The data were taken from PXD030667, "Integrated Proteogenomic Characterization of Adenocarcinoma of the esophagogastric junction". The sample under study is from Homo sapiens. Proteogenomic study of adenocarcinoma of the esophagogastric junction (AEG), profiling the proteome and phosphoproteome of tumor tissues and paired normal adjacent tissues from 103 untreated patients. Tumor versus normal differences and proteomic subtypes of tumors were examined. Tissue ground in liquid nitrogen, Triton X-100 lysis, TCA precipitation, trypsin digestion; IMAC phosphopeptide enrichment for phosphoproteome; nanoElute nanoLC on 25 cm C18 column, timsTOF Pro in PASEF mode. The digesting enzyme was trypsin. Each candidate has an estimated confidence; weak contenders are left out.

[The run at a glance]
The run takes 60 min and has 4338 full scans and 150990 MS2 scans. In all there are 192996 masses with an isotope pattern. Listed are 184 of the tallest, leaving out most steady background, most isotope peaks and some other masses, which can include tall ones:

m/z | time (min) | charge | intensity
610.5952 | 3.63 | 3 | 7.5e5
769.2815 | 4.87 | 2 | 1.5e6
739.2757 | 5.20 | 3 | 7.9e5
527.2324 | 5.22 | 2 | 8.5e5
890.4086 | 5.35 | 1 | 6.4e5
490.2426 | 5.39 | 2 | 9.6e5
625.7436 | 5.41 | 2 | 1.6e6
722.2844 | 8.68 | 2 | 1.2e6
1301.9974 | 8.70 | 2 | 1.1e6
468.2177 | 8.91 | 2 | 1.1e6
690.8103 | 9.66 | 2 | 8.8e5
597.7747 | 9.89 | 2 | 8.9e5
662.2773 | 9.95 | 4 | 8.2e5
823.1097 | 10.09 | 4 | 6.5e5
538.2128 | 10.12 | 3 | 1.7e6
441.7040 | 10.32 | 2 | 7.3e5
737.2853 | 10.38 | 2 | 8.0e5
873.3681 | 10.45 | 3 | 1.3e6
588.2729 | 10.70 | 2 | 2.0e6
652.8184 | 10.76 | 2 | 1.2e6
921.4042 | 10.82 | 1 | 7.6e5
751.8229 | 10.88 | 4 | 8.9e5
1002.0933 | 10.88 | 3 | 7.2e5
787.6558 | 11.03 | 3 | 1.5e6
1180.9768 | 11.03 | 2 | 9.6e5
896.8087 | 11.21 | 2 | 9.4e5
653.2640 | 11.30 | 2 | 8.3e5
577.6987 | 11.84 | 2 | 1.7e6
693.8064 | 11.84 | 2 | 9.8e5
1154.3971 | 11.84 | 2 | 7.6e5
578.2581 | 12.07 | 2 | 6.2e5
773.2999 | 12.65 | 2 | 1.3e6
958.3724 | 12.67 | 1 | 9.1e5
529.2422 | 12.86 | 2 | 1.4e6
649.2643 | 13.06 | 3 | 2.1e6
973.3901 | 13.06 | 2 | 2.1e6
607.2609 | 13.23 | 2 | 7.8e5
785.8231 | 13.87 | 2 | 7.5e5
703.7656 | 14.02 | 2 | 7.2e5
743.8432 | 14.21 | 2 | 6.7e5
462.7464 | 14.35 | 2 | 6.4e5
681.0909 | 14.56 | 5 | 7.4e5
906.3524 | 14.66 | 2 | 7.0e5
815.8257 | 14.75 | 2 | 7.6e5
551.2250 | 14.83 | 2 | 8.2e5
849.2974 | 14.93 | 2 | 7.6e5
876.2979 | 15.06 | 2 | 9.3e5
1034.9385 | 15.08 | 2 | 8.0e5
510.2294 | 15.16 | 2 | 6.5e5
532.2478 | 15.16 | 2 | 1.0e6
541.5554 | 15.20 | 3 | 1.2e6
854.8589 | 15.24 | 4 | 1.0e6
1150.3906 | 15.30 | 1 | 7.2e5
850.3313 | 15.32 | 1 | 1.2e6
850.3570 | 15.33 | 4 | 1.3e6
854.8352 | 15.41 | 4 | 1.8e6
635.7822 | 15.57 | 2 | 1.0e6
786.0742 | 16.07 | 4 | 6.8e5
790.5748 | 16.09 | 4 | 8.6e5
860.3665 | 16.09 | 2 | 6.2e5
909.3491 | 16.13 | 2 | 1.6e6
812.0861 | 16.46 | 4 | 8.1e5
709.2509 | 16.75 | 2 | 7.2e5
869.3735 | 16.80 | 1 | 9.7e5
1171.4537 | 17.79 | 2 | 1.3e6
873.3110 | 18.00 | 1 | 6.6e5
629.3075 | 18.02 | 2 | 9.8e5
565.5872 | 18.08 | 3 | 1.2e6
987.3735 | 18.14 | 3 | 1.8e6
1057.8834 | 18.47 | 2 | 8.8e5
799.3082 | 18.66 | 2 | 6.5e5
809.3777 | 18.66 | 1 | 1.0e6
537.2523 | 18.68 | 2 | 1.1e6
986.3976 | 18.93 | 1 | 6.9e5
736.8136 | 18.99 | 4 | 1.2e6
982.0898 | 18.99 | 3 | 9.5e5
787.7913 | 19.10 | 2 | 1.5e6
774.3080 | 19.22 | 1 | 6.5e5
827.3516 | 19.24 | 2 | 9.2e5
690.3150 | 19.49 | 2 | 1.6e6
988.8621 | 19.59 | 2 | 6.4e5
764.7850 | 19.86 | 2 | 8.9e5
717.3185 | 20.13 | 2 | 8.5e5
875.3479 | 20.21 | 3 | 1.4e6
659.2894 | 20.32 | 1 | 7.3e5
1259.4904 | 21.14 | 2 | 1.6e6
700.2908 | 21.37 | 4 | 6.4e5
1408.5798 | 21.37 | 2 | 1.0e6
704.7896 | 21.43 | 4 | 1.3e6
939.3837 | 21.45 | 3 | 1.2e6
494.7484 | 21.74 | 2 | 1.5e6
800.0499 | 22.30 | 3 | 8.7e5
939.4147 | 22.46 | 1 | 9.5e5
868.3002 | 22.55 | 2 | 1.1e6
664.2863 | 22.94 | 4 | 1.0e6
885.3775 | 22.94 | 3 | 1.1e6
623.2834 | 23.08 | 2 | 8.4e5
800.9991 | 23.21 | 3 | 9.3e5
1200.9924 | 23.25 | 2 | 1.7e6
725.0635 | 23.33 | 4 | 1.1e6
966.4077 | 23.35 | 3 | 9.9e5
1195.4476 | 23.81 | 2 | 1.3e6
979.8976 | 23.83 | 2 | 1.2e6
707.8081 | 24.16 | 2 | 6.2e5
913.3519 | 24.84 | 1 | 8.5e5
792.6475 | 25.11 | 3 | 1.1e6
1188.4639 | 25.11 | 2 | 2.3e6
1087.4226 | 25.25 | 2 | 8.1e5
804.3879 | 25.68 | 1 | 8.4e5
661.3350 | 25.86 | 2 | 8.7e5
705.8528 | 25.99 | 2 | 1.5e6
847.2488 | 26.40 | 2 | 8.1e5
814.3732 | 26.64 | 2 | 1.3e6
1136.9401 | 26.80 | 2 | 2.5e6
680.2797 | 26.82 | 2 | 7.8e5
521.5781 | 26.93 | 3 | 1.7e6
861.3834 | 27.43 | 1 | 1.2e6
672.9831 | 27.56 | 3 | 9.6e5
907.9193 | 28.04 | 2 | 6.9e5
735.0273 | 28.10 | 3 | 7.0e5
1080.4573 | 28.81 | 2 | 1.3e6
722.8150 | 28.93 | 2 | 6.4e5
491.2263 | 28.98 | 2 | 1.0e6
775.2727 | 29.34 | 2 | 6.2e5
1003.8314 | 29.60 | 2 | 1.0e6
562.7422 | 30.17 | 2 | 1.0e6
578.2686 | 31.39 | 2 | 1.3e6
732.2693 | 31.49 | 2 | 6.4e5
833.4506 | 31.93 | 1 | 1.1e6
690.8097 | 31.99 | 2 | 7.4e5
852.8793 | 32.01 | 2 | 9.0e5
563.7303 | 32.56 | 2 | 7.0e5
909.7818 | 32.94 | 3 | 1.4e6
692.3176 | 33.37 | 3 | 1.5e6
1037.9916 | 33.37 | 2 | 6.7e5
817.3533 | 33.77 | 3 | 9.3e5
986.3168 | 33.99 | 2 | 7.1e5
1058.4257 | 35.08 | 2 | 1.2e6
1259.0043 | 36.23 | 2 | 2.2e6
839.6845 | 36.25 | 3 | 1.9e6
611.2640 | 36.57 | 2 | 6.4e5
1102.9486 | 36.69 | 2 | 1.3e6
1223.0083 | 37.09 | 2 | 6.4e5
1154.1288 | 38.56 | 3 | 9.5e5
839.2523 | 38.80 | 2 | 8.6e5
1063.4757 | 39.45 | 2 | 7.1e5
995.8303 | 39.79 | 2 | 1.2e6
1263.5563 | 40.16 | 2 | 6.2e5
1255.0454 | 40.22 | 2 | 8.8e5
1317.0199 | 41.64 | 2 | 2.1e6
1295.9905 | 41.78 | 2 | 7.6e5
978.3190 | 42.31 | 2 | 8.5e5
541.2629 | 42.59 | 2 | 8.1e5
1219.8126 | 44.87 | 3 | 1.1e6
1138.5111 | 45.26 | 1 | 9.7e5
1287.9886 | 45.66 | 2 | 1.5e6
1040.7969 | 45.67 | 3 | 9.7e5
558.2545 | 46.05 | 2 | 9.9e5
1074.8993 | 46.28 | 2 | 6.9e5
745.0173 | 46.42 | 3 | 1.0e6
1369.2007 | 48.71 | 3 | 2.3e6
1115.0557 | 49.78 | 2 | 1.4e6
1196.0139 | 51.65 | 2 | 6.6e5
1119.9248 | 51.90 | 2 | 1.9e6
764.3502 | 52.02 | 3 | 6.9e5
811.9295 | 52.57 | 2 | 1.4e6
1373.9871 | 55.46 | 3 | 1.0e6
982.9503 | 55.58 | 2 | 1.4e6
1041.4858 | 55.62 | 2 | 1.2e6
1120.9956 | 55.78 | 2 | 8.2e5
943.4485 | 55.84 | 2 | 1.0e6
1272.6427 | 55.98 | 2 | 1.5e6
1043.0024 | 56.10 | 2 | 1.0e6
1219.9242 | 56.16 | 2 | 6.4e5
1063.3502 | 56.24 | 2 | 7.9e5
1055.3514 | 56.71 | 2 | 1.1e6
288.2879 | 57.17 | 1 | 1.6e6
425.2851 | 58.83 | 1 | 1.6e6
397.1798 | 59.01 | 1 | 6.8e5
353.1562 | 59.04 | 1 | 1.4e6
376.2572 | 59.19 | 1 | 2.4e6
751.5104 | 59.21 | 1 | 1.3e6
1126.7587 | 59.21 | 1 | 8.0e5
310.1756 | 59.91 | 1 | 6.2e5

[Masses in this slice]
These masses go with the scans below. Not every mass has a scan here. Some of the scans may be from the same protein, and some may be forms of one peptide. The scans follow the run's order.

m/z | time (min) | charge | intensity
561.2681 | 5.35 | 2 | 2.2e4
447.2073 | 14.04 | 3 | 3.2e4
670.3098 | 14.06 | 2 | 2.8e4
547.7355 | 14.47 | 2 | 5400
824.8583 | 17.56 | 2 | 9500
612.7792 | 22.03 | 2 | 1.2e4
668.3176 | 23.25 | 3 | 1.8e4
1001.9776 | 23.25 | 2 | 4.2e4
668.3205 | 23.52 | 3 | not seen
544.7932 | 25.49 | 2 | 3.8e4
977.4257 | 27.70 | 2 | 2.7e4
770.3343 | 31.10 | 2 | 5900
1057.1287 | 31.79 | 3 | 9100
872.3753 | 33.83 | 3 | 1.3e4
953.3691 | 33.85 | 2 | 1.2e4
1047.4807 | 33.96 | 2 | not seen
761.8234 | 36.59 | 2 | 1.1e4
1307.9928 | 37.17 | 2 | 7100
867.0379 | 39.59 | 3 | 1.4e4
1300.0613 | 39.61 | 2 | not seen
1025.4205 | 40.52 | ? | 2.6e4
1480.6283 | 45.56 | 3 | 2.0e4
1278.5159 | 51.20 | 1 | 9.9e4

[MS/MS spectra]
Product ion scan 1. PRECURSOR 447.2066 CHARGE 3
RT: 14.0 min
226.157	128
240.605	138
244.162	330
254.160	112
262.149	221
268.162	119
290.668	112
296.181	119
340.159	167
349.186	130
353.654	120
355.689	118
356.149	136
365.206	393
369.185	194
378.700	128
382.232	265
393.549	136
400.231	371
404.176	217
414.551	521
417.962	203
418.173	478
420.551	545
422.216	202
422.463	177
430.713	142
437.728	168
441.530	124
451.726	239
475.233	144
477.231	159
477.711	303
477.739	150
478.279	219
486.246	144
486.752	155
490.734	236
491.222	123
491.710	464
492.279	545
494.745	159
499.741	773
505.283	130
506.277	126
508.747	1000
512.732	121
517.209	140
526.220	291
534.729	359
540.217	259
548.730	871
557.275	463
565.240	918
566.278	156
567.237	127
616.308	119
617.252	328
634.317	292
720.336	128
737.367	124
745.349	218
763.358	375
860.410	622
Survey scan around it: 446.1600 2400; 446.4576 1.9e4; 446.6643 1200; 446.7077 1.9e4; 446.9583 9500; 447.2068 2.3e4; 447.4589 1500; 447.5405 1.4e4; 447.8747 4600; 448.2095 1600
Rank 1: RRS[Phospho]PEEFNPK
Certainty: confident, 99%
Protein: TBC1 domain family member 9 (TBC1D9, Q6ZT07)
Annotated peaks: 244.162 [y2], 634.317 [y5], 763.358 [y6], 860.410 [y7], 430.713 [y7^2], 240.605 [b3^2], 353.654 [b5^2], 418.173 [b6^2], 491.710 [b7^2], 548.730 [b8^2], 616.308 [y5-H2O], 745.349 [y6-H2O], 296.181 [b2-NH3], 382.232 [b3-H3PO4], 737.367 [b6-H3PO4], 369.185 [b6-H3PO4^2], 499.741 [b8-H3PO4^2], 540.217 [b8-NH3^2], 414.551 [prec-H3PO4^3], 441.530 [prec-NH3^3], 617.252 [int PEEFN]

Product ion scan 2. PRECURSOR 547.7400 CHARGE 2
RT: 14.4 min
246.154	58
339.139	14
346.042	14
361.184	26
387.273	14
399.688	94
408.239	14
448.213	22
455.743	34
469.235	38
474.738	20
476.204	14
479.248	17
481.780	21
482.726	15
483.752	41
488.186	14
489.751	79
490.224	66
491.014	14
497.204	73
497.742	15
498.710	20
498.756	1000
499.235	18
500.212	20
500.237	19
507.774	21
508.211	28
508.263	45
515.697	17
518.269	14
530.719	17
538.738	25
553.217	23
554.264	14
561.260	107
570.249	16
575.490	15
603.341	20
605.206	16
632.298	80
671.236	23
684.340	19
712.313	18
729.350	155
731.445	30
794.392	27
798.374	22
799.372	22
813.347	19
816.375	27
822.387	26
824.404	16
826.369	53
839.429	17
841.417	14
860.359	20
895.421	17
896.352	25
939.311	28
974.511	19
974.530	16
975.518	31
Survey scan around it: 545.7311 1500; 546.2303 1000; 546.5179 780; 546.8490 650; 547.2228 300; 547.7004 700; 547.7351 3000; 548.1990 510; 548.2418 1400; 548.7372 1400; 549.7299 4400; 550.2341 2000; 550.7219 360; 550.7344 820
Rank 1: TPS[Phospho]PAAEDAR
Certainty: fairly confident, 90%
Protein: Symplekin (SYMPK, Q92797)
Annotated peaks: 246.154 [y2], 361.184 [y3], 490.224 [y4], 561.260 [y5], 632.298 [y6], 729.350 [y7], 896.352 [y8], 497.204 [y9^2], 798.374 [y8-H3PO4], 399.688 [y8-H3PO4^2], 895.421 [y9-H3PO4], 448.213 [y9-H3PO4^2], 799.372 [y8-H3PO4 M+1]

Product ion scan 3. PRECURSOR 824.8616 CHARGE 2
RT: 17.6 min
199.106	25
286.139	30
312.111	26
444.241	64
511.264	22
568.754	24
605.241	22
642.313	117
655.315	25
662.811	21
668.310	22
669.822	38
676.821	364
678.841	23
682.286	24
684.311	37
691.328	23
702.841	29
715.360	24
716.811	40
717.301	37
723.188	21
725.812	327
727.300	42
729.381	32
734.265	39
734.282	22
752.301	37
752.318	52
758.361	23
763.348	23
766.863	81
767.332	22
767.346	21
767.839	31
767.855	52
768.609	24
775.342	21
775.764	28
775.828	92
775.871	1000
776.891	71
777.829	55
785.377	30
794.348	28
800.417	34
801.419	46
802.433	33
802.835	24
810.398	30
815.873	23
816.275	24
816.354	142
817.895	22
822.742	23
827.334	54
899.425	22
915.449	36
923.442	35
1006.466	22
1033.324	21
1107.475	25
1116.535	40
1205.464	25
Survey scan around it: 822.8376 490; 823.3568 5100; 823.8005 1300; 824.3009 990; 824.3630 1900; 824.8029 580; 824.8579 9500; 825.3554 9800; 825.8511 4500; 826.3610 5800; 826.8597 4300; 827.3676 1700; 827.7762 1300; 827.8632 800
Rank 1: TPS[Phospho]PAAEDAREPEAK
Certainty: confident, 99%
Protein: Symplekin (SYMPK, Q92797)
Annotated peaks: 444.241 [y4], 729.381 [y6], 800.417 [y7], 915.449 [y8], 642.313 [y12^2], 725.812 [y13^2], 199.106 [b2], 605.241 [b6], 734.282 [b7], 1205.464 [b11], 676.821 [y13-H3PO4^2], 716.811 [y13-H2O^2], 717.301 [y13-NH3^2], 775.871 [prec-H3PO4^2], 815.873 [prec-H2O^2], 816.354 [prec-NH3^2]

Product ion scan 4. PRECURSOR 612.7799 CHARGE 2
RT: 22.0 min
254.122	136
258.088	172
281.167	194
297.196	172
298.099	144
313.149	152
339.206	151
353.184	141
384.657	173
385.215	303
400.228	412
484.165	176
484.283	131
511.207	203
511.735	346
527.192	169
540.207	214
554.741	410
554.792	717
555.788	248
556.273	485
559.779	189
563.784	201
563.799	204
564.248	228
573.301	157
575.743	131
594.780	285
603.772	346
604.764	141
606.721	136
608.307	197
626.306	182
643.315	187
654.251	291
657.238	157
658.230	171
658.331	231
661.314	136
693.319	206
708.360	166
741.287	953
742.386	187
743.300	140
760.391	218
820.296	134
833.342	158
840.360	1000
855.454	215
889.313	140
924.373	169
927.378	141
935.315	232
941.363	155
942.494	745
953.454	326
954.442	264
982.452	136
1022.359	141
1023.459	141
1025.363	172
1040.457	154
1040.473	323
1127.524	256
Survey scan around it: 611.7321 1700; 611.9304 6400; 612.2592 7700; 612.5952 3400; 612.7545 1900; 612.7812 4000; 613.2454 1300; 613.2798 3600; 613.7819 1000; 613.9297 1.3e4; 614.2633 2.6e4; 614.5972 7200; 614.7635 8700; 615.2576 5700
Rank 1: PSSLVSSS[Phospho]PQR
Certainty: fairly confident, 95%
Alternatives: PSSLVSS[Phospho]SPQR [doubtful, 5%]
The doubt is over which residue is modified.
Protein: TBC1 domain family member 9 (TBC1D9, Q6ZT07)
Annotated peaks, assuming the first: 400.228 [y3], 654.251 [y5], 741.287 [y6], 840.360 [y7], 953.454 [y8], 1040.473 [y9], 1127.524 [y10], 564.248 [y10^2], 385.215 [b4], 484.283 [b5], 658.331 [b7], 643.315 [y6-H3PO4], 742.386 [y7-H3PO4], 855.454 [y8-H3PO4], 942.494 [y9-H3PO4], 1023.459 [y9-NH3], 511.735 [y9-H2O^2], 563.799 [prec-H3PO4^2], 603.772 [prec-H2O^2]

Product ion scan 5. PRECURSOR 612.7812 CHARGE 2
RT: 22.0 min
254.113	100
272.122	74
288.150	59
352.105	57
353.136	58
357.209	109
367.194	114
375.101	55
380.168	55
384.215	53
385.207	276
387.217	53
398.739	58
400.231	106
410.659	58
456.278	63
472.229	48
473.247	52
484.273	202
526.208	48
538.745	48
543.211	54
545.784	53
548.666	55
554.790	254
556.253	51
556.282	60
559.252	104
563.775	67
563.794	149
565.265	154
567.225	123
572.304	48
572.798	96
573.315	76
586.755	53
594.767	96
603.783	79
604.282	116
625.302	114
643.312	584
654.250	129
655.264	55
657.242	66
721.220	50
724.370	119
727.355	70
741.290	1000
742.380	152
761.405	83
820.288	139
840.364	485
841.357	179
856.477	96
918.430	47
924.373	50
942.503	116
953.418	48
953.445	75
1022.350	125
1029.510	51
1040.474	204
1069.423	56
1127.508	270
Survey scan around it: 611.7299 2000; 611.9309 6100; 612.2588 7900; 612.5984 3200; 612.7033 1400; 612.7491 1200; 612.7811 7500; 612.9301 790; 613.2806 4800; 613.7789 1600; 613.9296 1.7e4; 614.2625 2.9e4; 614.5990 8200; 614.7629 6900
Same precursor as scan 4 and at about the same time. Shared peaks include that scan's b5, y3, y5, y6, y7, y8, y9 and y10.
Rank 1: PSSLVSSS[Phospho]PQR
Certainty: fairly confident, 95%
Protein: TBC1 domain family member 9 (TBC1D9, Q6ZT07)
Annotated peaks: 400.231 [y3], 567.225 [y4], 654.250 [y5], 741.290 [y6], 840.364 [y7], 953.445 [y8], 1040.474 [y9], 1127.508 [y10], 272.122 [b3], 385.207 [b4], 484.273 [b5], 556.282 [y5-H3PO4], 643.312 [y6-H3PO4], 742.380 [y7-H3PO4], 942.503 [y9-H3PO4], 254.113 [b3-H2O], 367.194 [b4-H2O], 727.355 [b8-H3PO4], 357.209 [a4], 456.278 [a5], 563.794 [prec-H3PO4^2], 603.783 [prec-H2O^2], 604.282 [prec-NH3^2]

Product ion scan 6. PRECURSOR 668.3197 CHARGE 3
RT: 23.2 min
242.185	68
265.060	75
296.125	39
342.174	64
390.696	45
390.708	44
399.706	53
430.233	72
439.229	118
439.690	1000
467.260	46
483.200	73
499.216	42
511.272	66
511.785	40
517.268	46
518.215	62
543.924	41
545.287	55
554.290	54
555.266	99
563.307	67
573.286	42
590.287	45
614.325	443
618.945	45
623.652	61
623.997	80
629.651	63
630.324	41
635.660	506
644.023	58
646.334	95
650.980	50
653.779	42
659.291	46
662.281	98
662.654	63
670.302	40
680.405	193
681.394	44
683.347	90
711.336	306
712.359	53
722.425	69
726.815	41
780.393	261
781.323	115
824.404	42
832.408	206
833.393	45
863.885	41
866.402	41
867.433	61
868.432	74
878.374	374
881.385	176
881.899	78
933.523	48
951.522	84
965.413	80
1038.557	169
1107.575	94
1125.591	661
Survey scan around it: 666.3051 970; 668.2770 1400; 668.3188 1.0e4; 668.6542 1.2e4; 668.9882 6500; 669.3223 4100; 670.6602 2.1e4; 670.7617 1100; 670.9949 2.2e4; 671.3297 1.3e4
Rank 1: LKPGGVGAPSSSSPS[Phospho]PSPSAR
Certainty: fairly confident, 90%
Protein: Symplekin (SYMPK, Q92797)
Annotated peaks: 430.233 [y4], 517.268 [y5], 614.325 [y6], 781.323 [y7], 878.374 [y8], 439.690 [y8^2], 965.413 [y9], 483.200 [y9^2], 662.281 [y13^2], 881.385 [y19^2], 242.185 [b2], 680.405 [b8], 951.522 [b11], 1038.557 [b12], 1125.591 [b13], 563.307 [b13^2], 683.347 [y7-H3PO4], 342.174 [y7-H3PO4^2], 780.393 [y8-H3PO4], 390.708 [y8-H3PO4^2], 867.433 [y9-H3PO4], 518.215 [y10-NH3^2], 653.779 [y13-NH3^2], 832.408 [y19-H3PO4^2], 933.523 [b11-H2O], 467.260 [b11-H2O^2], 511.272 [b12-NH3^2], 1107.575 [b13-H2O], 554.290 [b13-H2O^2], 646.334 [b15-H3PO4^2], 635.660 [prec-H3PO4^3], 662.654 [prec-NH3^3], 265.060 [int PS[Phospho]], 439.229 [int PGGVGA]

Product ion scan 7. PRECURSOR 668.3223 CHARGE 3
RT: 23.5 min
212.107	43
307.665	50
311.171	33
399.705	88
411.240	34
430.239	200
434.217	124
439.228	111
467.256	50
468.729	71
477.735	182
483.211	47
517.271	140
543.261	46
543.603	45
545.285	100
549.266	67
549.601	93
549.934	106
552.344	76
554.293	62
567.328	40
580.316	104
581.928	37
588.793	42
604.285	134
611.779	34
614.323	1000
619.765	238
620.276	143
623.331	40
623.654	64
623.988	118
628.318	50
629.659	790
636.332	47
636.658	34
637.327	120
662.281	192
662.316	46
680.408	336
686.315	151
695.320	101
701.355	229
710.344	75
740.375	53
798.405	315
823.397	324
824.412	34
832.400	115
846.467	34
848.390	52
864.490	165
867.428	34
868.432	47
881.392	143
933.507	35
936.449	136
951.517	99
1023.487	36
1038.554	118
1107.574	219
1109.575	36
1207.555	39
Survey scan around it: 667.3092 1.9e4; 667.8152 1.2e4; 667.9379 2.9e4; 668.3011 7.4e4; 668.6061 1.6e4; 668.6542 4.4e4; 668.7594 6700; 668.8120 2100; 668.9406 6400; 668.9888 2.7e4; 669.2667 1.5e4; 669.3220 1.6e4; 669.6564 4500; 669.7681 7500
Same precursor as scan 6 and at about the same time. A modification may sit on another residue here, which would move the fragments between the two sites. Recurring here: scan 6's b11, b12, y4, y5, y6, y9^2, y13^2 and y19^2.
Rank 1: LKPGGVGAPSSSS[Phospho]PSPSPSAR
Certainty: confident, 99%
Protein: Symplekin (SYMPK, Q92797)
Annotated peaks: 430.239 [y4], 517.271 [y5], 614.323 [y6], 307.665 [y6^2], 701.355 [y7], 798.405 [y8], 399.705 [y8^2], 483.211 [y9^2], 662.281 [y13^2], 881.392 [y19^2], 552.344 [b6], 680.408 [b8], 864.490 [b10], 951.517 [b11], 1038.554 [b12], 695.320 [b15^2], 867.428 [y9-H3PO4], 434.217 [y9-H3PO4^2], 477.735 [y10-H3PO4^2], 832.400 [y19-H3PO4^2], 846.467 [b10-H2O], 933.507 [b11-H2O], 467.256 [b11-H2O^2], 1107.574 [b13-H3PO4], 554.293 [b13-H3PO4^2], 686.315 [b15-H2O^2], 662.316 [prec-H2O^3], 311.171 [int PGGV], 439.228 [int PGGVGA]

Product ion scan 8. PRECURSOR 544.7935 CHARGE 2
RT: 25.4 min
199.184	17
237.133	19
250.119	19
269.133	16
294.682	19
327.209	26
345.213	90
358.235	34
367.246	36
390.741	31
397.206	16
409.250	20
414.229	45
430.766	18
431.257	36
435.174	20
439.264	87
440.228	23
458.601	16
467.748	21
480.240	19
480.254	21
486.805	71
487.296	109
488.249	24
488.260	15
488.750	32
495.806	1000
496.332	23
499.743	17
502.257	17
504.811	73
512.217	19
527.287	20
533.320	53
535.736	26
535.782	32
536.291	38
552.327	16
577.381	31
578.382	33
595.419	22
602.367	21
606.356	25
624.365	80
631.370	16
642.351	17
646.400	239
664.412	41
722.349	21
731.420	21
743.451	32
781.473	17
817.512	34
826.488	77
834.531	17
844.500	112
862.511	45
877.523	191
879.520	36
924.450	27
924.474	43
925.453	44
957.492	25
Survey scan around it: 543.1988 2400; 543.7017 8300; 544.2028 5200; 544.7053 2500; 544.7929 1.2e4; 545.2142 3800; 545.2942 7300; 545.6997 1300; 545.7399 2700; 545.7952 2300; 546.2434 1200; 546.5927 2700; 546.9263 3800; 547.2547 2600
Rank 1: IPRPLS[Phospho]PTK
Certainty: fairly confident, 95%
Protein: Apoptosis-stimulating of p53 protein 2 (TP53BP2, Q13625) (or a close relative)
Annotated peaks: 345.213 [y3], 512.217 [y4], 722.349 [y6], 488.260 [y8^2], 367.246 [b3], 577.381 [b5], 327.209 [y3-H2O], 414.229 [y4-H3PO4], 624.365 [y6-H3PO4], 390.741 [y7-H3PO4^2], 877.523 [y8-H3PO4], 957.492 [y8-H2O], 439.264 [y8-H3PO4^2], 646.400 [b6-H3PO4], 743.451 [b7-H3PO4], 844.500 [b8-H3PO4], 924.474 [b8-H2O], 925.453 [b8-NH3], 495.806 [prec-H3PO4^2], 535.782 [prec-H2O^2], 536.291 [prec-NH3^2]

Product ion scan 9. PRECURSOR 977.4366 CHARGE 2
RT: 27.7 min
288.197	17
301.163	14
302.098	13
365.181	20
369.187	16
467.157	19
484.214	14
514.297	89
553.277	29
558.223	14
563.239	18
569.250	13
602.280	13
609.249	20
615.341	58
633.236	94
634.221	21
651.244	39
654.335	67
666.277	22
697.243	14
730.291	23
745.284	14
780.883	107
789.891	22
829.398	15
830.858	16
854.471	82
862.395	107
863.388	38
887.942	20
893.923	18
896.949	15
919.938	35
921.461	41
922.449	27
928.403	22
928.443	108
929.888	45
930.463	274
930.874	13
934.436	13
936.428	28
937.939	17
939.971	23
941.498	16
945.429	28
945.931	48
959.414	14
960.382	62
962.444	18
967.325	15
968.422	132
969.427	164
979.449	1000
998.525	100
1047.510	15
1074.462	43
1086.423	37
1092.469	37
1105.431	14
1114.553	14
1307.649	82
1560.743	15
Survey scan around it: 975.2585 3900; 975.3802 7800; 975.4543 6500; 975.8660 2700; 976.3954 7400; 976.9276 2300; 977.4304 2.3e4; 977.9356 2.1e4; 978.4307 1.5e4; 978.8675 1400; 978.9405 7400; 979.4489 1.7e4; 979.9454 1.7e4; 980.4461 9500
Rank 1: EERS[Phospho]PQTLAPVGEDAM[Oxidation]K
Certainty: leaning, 65%
Alternatives: EERSPQT[Phospho]LAPVGEDAM[Oxidation]K [doubtful, 20%]
The doubt is over which residue is modified.
Protein: Symplekin (SYMPK, Q92797)
Annotated peaks, assuming the first: 365.181 [y3], 609.249 [y5], 666.277 [y6], 862.395 [y8], 1092.469 [b9], 830.858 [b15^2], 484.214 [b4-H3PO4], 1074.462 [b9-H2O], 928.443 [prec-H3PO4^2], 945.429 [prec-CH4SO^2], 968.422 [prec-H2O^2], 945.931 [prec-CH4SO^2 M+1]

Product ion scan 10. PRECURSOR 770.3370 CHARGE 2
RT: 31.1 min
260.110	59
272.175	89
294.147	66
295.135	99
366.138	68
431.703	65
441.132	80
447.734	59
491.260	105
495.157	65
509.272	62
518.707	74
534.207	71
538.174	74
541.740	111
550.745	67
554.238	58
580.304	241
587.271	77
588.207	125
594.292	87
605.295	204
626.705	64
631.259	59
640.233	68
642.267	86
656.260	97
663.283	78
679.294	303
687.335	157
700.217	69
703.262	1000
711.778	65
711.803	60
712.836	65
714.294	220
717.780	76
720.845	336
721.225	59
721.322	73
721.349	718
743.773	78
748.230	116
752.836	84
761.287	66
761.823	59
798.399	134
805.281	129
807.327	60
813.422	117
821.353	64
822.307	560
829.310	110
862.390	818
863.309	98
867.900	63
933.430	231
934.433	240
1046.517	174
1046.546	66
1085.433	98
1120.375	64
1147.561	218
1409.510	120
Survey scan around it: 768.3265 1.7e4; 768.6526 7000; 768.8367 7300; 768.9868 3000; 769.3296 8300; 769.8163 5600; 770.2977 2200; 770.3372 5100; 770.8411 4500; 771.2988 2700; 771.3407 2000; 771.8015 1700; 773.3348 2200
Rank 1: S[Phospho]PQTLAPVGEDAM[Oxidation]K
Certainty: fairly confident, 90%
Protein: Symplekin (SYMPK, Q92797)
Annotated peaks: 294.147 [y2], 862.390 [y8], 431.703 [y8^2], 933.430 [y9], 1046.517 [y10], 1147.561 [y11], 798.399 [y8-CH4SO], 295.135 [b3-H3PO4], 509.272 [b5-H3PO4], 580.304 [b6-H3PO4], 721.349 [prec-H3PO4^2], 761.823 [prec-NH3^2], 934.433 [y9 M+1]

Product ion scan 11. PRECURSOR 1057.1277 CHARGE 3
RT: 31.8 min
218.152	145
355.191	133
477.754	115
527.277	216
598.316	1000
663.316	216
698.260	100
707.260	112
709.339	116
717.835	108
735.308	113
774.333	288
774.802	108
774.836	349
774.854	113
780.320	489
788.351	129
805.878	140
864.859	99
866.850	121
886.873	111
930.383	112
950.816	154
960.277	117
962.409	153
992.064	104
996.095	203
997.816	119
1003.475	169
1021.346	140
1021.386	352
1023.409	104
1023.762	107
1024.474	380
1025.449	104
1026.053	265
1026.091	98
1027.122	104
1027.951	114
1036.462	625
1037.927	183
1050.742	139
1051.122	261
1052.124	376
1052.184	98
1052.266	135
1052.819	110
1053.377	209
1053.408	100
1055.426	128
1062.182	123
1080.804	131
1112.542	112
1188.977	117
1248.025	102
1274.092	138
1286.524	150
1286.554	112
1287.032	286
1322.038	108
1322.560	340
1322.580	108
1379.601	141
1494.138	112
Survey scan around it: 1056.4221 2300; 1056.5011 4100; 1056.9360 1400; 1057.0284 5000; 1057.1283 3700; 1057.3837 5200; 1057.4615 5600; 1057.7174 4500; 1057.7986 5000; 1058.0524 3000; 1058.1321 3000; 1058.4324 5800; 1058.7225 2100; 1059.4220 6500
Rank 1: SPQTLAPVGEDAM[Oxidation]KT[Phospho]PS[Phospho]PAAEDAREPEAK
Certainty: fairly confident, 90%
Protein: Symplekin (SYMPK, Q92797)
Annotated peaks: 218.152 [y2], 774.333 [y14^2], 864.859 [y15^2], 1037.927 [y18^2], 1286.524 [y23^2], 1322.038 [y24^2], 527.277 [b5], 598.316 [b6], 1027.951 [b19^2], 1024.474 [prec-H3PO4^3], 1051.122 [prec-H2O^3], 774.836 [y14^2 M+1], 1287.032 [y23^2 M+1]

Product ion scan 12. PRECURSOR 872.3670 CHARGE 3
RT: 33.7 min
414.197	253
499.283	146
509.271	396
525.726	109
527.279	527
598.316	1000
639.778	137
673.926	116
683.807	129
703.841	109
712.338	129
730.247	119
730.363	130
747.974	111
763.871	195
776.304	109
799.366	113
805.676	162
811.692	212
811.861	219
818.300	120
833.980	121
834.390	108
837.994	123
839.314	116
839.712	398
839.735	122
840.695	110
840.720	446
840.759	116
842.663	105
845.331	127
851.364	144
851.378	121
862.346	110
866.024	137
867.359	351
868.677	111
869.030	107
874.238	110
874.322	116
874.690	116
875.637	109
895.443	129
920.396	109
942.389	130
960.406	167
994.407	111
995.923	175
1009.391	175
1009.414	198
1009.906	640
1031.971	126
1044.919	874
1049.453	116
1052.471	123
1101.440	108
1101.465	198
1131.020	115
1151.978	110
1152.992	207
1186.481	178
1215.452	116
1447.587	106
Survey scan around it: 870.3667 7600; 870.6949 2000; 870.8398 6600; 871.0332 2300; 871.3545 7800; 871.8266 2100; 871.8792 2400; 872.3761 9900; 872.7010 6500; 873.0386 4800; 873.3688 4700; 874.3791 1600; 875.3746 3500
Relative to scan 11, the neutral mass is about 554.28 Da lighter. Recurring here: that scan's b5 and b6. Shifted by that mass, divided by the ion's charge: that scan's y23^2 to 1009.391 (y18^2 here), y24^2 to 1044.919 (y19^2 here).
Rank 1: SPQTLAPVGEDAM[Oxidation]KT[Phospho]PS[Phospho]PAAEDAR
Certainty: fairly confident, 90%
Protein: Symplekin (SYMPK, Q92797)
Annotated peaks: 818.300 [y14^2], 1009.391 [y18^2], 1044.919 [y19^2], 1101.465 [y20^2], 1151.978 [y21^2], 414.197 [b4], 527.279 [b5], 598.316 [b6], 811.861 [b15^2], 874.322 [y15-NH3^2], 862.346 [y16-H3PO4^2], 960.406 [y18-H3PO4^2], 995.923 [y19-H3PO4^2], 1052.471 [y20-H3PO4^2], 509.271 [b5-H2O], 712.338 [b14-H2O^2], 851.378 [b16-H2O^2], 499.283 [a5], 839.712 [prec-H3PO4^3]

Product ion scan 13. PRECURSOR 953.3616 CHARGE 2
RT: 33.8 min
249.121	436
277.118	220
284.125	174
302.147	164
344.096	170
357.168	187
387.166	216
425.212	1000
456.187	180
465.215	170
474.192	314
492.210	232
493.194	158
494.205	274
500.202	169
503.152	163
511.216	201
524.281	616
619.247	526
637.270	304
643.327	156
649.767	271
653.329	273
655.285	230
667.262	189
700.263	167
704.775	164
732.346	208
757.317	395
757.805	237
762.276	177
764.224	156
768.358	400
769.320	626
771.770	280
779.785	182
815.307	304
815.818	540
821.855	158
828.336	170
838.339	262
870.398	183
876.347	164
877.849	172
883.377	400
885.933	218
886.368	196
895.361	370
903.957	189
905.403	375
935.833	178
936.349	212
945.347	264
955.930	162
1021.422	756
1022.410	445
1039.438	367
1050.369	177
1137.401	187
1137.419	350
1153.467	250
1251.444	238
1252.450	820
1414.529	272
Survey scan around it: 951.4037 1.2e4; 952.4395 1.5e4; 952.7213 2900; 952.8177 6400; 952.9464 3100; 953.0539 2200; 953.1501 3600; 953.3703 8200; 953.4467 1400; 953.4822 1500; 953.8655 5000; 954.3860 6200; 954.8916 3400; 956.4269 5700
Rank 1: EFAGSYNSS[Phospho]DDEVYSR
Certainty: fairly confident, 90%
Alternatives: EFAGSYNS[Phospho]SDDEVYSR [doubtful, 10%]
The doubt is over which residue is modified.
Protein: TBC1 domain family member 9 (TBC1D9, Q6ZT07)
Annotated peaks, assuming the first: 425.212 [y3], 524.281 [y4], 653.329 [y5], 768.358 [y6], 883.377 [y7], 1050.369 [y8], 1137.401 [y9], 1251.444 [y10], 1414.529 [y11], 779.785 [y13^2], 815.307 [y14^2], 277.118 [b2], 492.210 [b5], 655.285 [b6], 769.320 [b7], 1039.438 [y9-H3PO4], 1153.467 [y10-H3PO4], 387.166 [b4-H2O], 474.192 [b5-H2O], 637.270 [b6-H2O], 838.339 [b8-H2O], 249.121 [a2]

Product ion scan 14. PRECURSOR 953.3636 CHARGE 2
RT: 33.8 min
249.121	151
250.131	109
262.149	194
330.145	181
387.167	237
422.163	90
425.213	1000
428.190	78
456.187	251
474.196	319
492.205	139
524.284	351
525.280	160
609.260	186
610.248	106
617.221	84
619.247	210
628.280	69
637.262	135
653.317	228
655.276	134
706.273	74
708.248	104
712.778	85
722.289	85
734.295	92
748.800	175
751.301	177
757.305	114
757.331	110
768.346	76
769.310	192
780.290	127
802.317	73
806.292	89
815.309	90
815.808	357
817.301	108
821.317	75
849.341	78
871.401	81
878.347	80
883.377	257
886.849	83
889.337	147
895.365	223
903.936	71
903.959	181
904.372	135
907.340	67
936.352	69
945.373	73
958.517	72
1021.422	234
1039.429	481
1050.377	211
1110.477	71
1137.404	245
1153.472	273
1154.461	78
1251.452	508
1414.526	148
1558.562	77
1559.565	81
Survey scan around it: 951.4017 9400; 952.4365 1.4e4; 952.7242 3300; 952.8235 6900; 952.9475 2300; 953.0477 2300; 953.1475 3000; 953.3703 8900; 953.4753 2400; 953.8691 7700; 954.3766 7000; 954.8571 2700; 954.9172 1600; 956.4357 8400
The same precursor as scan 13 and at about the same time. Recurring here: scan 13's y5, y6, y7, y8, y9, y10, y11 and y14^2.
Rank 1: EFAGSYNSS[Phospho]DDEVYSR
Certainty: confident, 98%
Protein: TBC1 domain family member 9 (TBC1D9, Q6ZT07)
Annotated peaks: 262.149 [y2], 425.213 [y3], 524.284 [y4], 653.317 [y5], 768.346 [y6], 883.377 [y7], 1050.377 [y8], 1137.404 [y9], 1251.452 [y10], 1414.526 [y11], 1558.562 [y13], 815.309 [y14^2], 492.205 [b5], 655.276 [b6], 769.310 [b7], 1039.429 [y9-H3PO4], 1153.472 [y10-H3PO4], 617.221 [y10-H2O^2], 806.292 [y14-H2O^2], 330.145 [b3-H2O], 387.167 [b4-H2O], 474.196 [b5-H2O], 637.262 [b6-H2O], 751.301 [b7-H2O], 249.121 [a2], 904.372 [prec-H3PO4^2], 422.163 [int GSYN], 1559.565 [y13 M+1]

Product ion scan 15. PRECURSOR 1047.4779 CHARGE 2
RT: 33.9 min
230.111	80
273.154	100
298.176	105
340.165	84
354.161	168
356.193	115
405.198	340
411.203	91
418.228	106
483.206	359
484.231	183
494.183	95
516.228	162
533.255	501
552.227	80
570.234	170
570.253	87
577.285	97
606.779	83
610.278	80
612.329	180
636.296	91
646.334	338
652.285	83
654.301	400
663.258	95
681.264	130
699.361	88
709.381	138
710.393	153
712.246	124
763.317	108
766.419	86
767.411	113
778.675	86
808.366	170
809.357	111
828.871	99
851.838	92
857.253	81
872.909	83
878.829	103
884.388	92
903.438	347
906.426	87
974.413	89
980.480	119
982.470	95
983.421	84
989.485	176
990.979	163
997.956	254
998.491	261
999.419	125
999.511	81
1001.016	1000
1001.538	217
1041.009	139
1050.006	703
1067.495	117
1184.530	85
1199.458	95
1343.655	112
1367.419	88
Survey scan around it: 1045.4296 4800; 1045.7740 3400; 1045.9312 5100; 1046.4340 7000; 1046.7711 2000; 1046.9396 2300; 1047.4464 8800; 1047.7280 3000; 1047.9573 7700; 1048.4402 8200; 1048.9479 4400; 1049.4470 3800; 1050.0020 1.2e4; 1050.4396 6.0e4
Rank 1: VPASETS[Phospho]PGPPPMGPPPPSSK
Certainty: leaning, 70%
Alternatives: VPASET[Phospho]SPGPPPMGPPPPSSK [doubtful, 20%]
The doubt is over which residue is modified.
Protein: Steroid receptor RNA activator 1 (SRA1, Q9HD15)
Annotated peaks, assuming the first: 418.228 [y4], 612.329 [y6], 709.381 [y7], 766.419 [y8], 997.956 [y20^2], 484.231 [b5], 654.301 [b7-H3PO4], 808.366 [b9-H3PO4], 998.491 [prec-H3PO4^2]

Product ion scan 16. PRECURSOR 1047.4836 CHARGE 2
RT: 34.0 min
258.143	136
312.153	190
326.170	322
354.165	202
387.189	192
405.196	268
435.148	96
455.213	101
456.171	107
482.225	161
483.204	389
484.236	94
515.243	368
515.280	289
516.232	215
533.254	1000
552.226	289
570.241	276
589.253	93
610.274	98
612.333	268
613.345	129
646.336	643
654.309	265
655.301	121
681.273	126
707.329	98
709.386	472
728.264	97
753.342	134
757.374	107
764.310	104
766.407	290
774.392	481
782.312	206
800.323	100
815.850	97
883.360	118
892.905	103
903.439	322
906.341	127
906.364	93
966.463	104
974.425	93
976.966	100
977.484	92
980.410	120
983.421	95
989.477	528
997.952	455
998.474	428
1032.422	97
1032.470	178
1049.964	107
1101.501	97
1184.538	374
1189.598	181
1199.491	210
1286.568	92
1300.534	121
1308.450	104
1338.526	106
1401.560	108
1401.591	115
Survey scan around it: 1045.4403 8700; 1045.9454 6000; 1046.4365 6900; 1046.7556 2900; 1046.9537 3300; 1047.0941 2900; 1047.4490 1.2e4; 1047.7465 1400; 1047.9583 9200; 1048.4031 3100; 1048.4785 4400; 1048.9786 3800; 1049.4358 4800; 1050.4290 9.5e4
Rank 1: VPASETS[Phospho]PGPPPMGPPPPSSK
Certainty: leaning, 65%
Alternatives: VPASET[Phospho]SPGPPPMGPPPPSSK [doubtful, 25%]
The doubt is over which residue is modified.
Protein: Steroid receptor RNA activator 1 (SRA1, Q9HD15)
Annotated peaks, assuming the first: 515.280 [y5], 612.333 [y6], 709.386 [y7], 766.407 [y8], 997.952 [y20^2], 484.236 [b5], 906.364 [b9], 654.309 [b7-H3PO4]

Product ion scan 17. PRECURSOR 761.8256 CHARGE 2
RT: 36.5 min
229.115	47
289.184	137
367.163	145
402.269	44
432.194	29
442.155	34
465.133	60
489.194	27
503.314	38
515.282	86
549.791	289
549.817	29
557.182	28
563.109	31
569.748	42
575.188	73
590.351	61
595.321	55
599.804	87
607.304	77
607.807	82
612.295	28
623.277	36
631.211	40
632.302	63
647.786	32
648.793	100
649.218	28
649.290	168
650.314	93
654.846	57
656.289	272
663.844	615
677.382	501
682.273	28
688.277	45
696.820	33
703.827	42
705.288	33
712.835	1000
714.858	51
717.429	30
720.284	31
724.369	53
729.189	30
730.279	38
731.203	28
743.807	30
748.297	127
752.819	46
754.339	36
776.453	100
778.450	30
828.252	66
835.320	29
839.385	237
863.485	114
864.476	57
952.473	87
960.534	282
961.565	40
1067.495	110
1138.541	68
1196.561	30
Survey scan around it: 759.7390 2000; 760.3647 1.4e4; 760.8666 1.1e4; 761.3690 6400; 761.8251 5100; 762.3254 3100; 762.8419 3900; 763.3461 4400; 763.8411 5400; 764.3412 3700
Rank 1: LDS[Phospho]S[Phospho]PSVSSTLAAK
Certainty: confident, 99%
Protein: Treacle protein (TCOF1, Q13428)
Annotated peaks: 289.184 [y3], 402.269 [y4], 503.314 [y5], 590.351 [y6], 677.382 [y7], 776.453 [y8], 863.485 [y9], 960.534 [y10], 705.288 [y13^2], 229.115 [b2], 563.109 [b4], 515.282 [y11-H3PO4^2], 1196.561 [y12-H3PO4], 656.289 [y13-H3PO4^2], 465.133 [b4-H3PO4], 649.218 [b6-H3PO4], 729.189 [b6-H2O], 748.297 [b7-H3PO4], 828.252 [b7-H2O], 835.320 [b8-H3PO4], 712.835 [prec-H3PO4^2], 752.819 [prec-H2O^2]

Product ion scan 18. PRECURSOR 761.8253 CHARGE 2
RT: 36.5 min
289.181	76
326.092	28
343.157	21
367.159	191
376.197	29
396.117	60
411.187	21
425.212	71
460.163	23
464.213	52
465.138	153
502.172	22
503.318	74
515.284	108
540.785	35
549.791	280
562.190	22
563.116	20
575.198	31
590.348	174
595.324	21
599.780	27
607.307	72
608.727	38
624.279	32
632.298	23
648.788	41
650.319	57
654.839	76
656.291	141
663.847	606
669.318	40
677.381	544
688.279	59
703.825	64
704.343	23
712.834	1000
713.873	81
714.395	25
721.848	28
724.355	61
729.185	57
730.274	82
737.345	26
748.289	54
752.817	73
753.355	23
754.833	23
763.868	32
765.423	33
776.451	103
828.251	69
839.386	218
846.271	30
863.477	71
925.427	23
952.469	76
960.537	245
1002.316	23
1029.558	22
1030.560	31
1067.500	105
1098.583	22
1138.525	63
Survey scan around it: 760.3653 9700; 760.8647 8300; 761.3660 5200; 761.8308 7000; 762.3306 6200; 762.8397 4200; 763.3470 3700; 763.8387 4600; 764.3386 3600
The same precursor as scan 17 and at about the same time. Shared peaks include scan 17's b4, y5, y6, y7, y8, y9 and y10.
Rank 1: LDS[Phospho]S[Phospho]PSVSSTLAAK
Certainty: confident, 99%
Protein: Treacle protein (TCOF1, Q13428)
Annotated peaks: 503.318 [y5], 590.348 [y6], 677.381 [y7], 776.451 [y8], 863.477 [y9], 960.537 [y10], 396.117 [b3], 563.116 [b4], 846.271 [b7], 1029.558 [y11-H3PO4], 515.284 [y11-H3PO4^2], 656.291 [y13-H3PO4^2], 465.138 [b4-H3PO4], 562.190 [b5-H3PO4], 729.185 [b6-H2O], 748.289 [b7-H3PO4], 828.251 [b7-H2O], 1002.316 [b9-H2O], 712.834 [prec-H3PO4^2], 752.817 [prec-H2O^2]

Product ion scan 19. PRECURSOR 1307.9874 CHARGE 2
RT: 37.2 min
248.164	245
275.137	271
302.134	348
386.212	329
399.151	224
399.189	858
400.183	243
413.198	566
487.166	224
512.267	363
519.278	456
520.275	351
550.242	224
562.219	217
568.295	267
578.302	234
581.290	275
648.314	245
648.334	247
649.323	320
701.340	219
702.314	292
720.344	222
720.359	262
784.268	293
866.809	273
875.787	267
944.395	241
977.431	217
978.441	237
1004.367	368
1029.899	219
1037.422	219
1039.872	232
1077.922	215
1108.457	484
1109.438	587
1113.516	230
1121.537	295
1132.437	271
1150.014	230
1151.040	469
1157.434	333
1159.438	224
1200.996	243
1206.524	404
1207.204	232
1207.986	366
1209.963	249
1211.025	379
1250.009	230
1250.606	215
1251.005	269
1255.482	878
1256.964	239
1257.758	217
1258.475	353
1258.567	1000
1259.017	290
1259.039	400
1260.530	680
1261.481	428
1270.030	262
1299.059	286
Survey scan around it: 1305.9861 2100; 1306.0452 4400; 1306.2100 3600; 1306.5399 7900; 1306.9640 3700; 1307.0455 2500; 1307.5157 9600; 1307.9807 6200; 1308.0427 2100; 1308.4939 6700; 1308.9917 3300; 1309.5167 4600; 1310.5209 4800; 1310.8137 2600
Rank 1: VSDPISTSES[Phospho]S[Phospho]EEEEEAEAETAK with an M+1 precursor
Certainty: doubtful, 15%
Alternatives: VSDPIS[Phospho]TSESS[Phospho]EEEEEAEAETAK with an M+1 precursor [doubtful, 10%]; VSDPISTS[Phospho]ESS[Phospho]EEEEEAEAETAK with an M+1 precursor [doubtful, 10%]; VSDPIS[Phospho]TSES[Phospho]SEEEEEAEAETAK with an M+1 precursor [doubtful, 10%]
The doubt is over which residue is modified.
Protein: Treacle protein (TCOF1, Q13428), if the peptide is right
Annotated peaks, assuming the first: 519.278 [y5], 648.314 [y6], 977.431 [y9], 302.134 [b3], 399.189 [b4], 512.267 [b5], 701.340 [y7-H2O], 702.314 [y7-NH3], 581.290 [b6-H2O], 649.323 [y6 M+1], 978.441 [y9 M+1]

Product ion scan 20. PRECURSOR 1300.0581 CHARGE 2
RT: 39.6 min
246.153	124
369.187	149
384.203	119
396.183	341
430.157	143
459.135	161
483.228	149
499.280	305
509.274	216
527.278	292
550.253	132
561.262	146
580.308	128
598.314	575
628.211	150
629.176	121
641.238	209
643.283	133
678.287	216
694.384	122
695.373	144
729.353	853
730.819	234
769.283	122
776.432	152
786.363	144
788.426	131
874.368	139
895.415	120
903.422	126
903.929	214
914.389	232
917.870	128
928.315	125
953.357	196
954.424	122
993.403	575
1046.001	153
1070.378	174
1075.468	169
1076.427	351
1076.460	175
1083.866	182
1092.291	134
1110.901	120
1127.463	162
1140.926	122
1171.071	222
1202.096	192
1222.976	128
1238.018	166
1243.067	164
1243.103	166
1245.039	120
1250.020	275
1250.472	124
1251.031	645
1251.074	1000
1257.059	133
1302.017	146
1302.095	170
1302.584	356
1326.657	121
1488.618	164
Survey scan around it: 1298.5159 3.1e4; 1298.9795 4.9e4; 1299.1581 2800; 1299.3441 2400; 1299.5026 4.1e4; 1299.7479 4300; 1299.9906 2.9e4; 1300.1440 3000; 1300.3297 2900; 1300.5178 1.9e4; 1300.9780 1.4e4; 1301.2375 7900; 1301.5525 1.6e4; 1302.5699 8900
Against scan 2, this peptide measures about 1504.64 Da heavier. The peaks in common include scan 2's y2, y5 and y7.
Rank 1: SPQTLAPVGEDAMKT[Phospho]PS[Phospho]PAAEDAR
Certainty: fairly confident, 85%
Protein: Symplekin (SYMPK, Q92797)
Annotated peaks: 246.153 [y2], 561.262 [y5], 729.353 [y7], 993.403 [y9], 527.278 [b5], 598.314 [b6], 695.373 [b7], 895.415 [y9-H3PO4], 1076.427 [y10-H3PO4], 396.183 [b4-H2O], 509.274 [b5-H2O], 580.308 [b6-H2O], 776.432 [b8-H2O], 1251.074 [prec-H3PO4^2]

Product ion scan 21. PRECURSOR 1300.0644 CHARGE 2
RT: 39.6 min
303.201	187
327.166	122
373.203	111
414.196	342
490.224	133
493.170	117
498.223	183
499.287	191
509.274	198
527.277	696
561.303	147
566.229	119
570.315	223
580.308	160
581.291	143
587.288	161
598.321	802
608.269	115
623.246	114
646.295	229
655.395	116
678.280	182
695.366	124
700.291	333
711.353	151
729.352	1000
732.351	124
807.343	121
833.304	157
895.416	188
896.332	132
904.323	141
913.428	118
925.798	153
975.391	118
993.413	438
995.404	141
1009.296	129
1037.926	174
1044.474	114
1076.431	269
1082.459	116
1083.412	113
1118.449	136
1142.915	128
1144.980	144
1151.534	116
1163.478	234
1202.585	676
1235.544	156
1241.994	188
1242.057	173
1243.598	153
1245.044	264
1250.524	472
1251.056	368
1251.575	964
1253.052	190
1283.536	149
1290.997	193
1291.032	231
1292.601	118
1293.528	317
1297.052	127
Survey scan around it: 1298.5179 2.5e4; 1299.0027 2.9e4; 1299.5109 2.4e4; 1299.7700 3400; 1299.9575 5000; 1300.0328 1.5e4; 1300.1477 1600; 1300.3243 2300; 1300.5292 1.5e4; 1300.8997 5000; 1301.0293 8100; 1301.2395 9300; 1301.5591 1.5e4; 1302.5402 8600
The same precursor as scan 20 and at about the same time. Recurring here: scan 20's b5, b6, b7, y7 and y9.
Rank 1: SPQTLAPVGEDAMKT[Phospho]PS[Phospho]PAAEDAR
Certainty: fairly confident, 90%
Protein: Symplekin (SYMPK, Q92797)
Annotated peaks: 490.224 [y4], 729.352 [y7], 993.413 [y9], 414.196 [b4], 527.277 [b5], 598.321 [b6], 695.366 [b7], 711.353 [y7-H2O], 895.416 [y9-H3PO4], 975.391 [y9-H2O], 1076.431 [y10-H3PO4], 1044.474 [y20-H3PO4^2], 509.274 [b5-H2O], 580.308 [b6-H2O], 581.291 [b6-NH3], 499.287 [a5], 1251.056 [prec-H3PO4^2], 1291.032 [prec-H2O^2], 327.166 [int PQT]

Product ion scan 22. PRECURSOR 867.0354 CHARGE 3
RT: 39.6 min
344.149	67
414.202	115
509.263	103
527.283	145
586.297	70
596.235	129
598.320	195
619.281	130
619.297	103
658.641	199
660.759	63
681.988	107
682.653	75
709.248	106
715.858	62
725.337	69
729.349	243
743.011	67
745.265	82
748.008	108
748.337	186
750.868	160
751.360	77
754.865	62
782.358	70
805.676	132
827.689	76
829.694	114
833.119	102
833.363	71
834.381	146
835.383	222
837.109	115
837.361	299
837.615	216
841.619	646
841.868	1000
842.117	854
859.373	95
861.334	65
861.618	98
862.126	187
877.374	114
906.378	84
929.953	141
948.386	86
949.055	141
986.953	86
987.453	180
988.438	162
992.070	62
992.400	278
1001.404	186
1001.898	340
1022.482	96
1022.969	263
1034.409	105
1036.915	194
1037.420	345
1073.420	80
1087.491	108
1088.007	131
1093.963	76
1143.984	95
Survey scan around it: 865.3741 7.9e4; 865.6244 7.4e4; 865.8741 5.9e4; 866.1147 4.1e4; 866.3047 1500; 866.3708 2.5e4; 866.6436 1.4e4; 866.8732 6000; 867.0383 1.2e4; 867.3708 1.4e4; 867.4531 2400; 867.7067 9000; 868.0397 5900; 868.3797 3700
The same neutral mass as scan 20, at another charge and at about the same time. The peaks in common include scan 20's b5, b6 and y7.
Rank 1: SPQTLAPVGEDAMKT[Phospho]PS[Phospho]PAAEDAR
Certainty: fairly confident, 90%
Protein: Symplekin (SYMPK, Q92797)
Annotated peaks: 729.349 [y7], 1001.404 [y18^2], 1036.915 [y19^2], 1143.984 [y21^2], 805.676 [y22^3], 414.202 [b4], 527.283 [b5], 598.320 [b6], 992.400 [y18-H2O^2], 509.263 [b5-H2O], 754.865 [b15-H3PO4^2], 834.381 [prec-H3PO4^3], 1001.898 [y18^2 M+1], 1037.420 [y19^2 M+1]

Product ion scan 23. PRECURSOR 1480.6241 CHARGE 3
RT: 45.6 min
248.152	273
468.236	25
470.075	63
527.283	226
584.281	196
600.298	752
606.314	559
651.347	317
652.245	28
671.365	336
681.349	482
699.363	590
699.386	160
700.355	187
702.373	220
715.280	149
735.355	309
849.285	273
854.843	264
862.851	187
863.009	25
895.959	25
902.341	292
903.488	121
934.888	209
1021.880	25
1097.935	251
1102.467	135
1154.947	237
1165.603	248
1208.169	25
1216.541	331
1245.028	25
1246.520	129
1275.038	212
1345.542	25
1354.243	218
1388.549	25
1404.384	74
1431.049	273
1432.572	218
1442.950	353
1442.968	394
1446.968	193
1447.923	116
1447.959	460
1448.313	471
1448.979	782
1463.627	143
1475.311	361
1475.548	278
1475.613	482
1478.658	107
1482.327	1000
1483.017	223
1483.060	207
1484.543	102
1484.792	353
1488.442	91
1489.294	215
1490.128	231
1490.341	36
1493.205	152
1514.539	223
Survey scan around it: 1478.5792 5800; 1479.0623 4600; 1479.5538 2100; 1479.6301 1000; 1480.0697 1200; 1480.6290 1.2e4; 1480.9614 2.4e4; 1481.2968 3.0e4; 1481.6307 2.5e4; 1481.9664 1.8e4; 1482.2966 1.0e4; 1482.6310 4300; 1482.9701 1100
Rank 1: none found

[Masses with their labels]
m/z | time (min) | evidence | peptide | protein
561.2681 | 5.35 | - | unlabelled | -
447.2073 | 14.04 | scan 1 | RRS[Phospho]PEEFNPK | TBC1D9
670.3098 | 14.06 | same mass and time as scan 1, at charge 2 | RRS[Phospho]PEEFNPK | TBC1D9
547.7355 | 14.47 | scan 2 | TPS[Phospho]PAAEDAR | SYMPK
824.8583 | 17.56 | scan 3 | TPS[Phospho]PAAEDAREPEAK | SYMPK
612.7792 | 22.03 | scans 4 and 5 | PSSLVSSS[Phospho]PQR | TBC1D9
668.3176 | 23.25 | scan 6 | LKPGGVGAPSSSSPS[Phospho]PSPSAR | SYMPK
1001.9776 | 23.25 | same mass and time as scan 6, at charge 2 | LKPGGVGAPSSSSPS[Phospho]PSPSAR | SYMPK
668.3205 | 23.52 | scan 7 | LKPGGVGAPSSSS[Phospho]PSPSPSAR | SYMPK
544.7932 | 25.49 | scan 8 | IPRPLS[Phospho]PTK | TP53BP2 (or a close relative)
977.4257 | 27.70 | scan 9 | EERS[Phospho]PQTLAPVGEDAM[Oxidation]K (site uncertain) | SYMPK
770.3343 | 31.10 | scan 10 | S[Phospho]PQTLAPVGEDAM[Oxidation]K | SYMPK
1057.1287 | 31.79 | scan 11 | SPQTLAPVGEDAM[Oxidation]KT[Phospho]PS[Phospho]PAAEDAREPEAK | SYMPK
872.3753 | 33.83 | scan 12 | SPQTLAPVGEDAM[Oxidation]KT[Phospho]PS[Phospho]PAAEDAR | SYMPK
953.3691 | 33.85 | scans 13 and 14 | EFAGSYNSS[Phospho]DDEVYSR | TBC1D9
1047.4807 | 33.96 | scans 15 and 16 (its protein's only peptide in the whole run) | VPASETS[Phospho]PGPPPMGPPPPSSK (site uncertain) | SRA1 (rests on one peptide)
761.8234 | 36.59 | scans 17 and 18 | LDS[Phospho]S[Phospho]PSVSSTLAAK | TCOF1
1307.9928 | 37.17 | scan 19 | VSDPISTSES[Phospho]S[Phospho]EEEEEAEAETAK with an M+1 precursor (only a guess) | TCOF1, if the peptide is right
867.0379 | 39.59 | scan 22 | SPQTLAPVGEDAMKT[Phospho]PS[Phospho]PAAEDAR | SYMPK
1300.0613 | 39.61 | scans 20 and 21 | SPQTLAPVGEDAMKT[Phospho]PS[Phospho]PAAEDAR | SYMPK
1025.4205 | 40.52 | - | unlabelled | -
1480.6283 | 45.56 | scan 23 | unlabelled | -
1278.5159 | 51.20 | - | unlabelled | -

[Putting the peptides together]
- Scans 1, 4, 5, 13 and 14: 3 peptides of TBC1 domain family member 9 (TBC1D9, Q6ZT07). These scans cover residues 411-437 and 469-478 of its 1266 residues.
- Scans 2, 3, 6, 7, 9, 10, 11, 12, 20, 21 and 22: 7 peptides of Symplekin (SYMPK, Q92797). These scans cover residues 1159-1179 and 1240-1271 of its 1274 residues.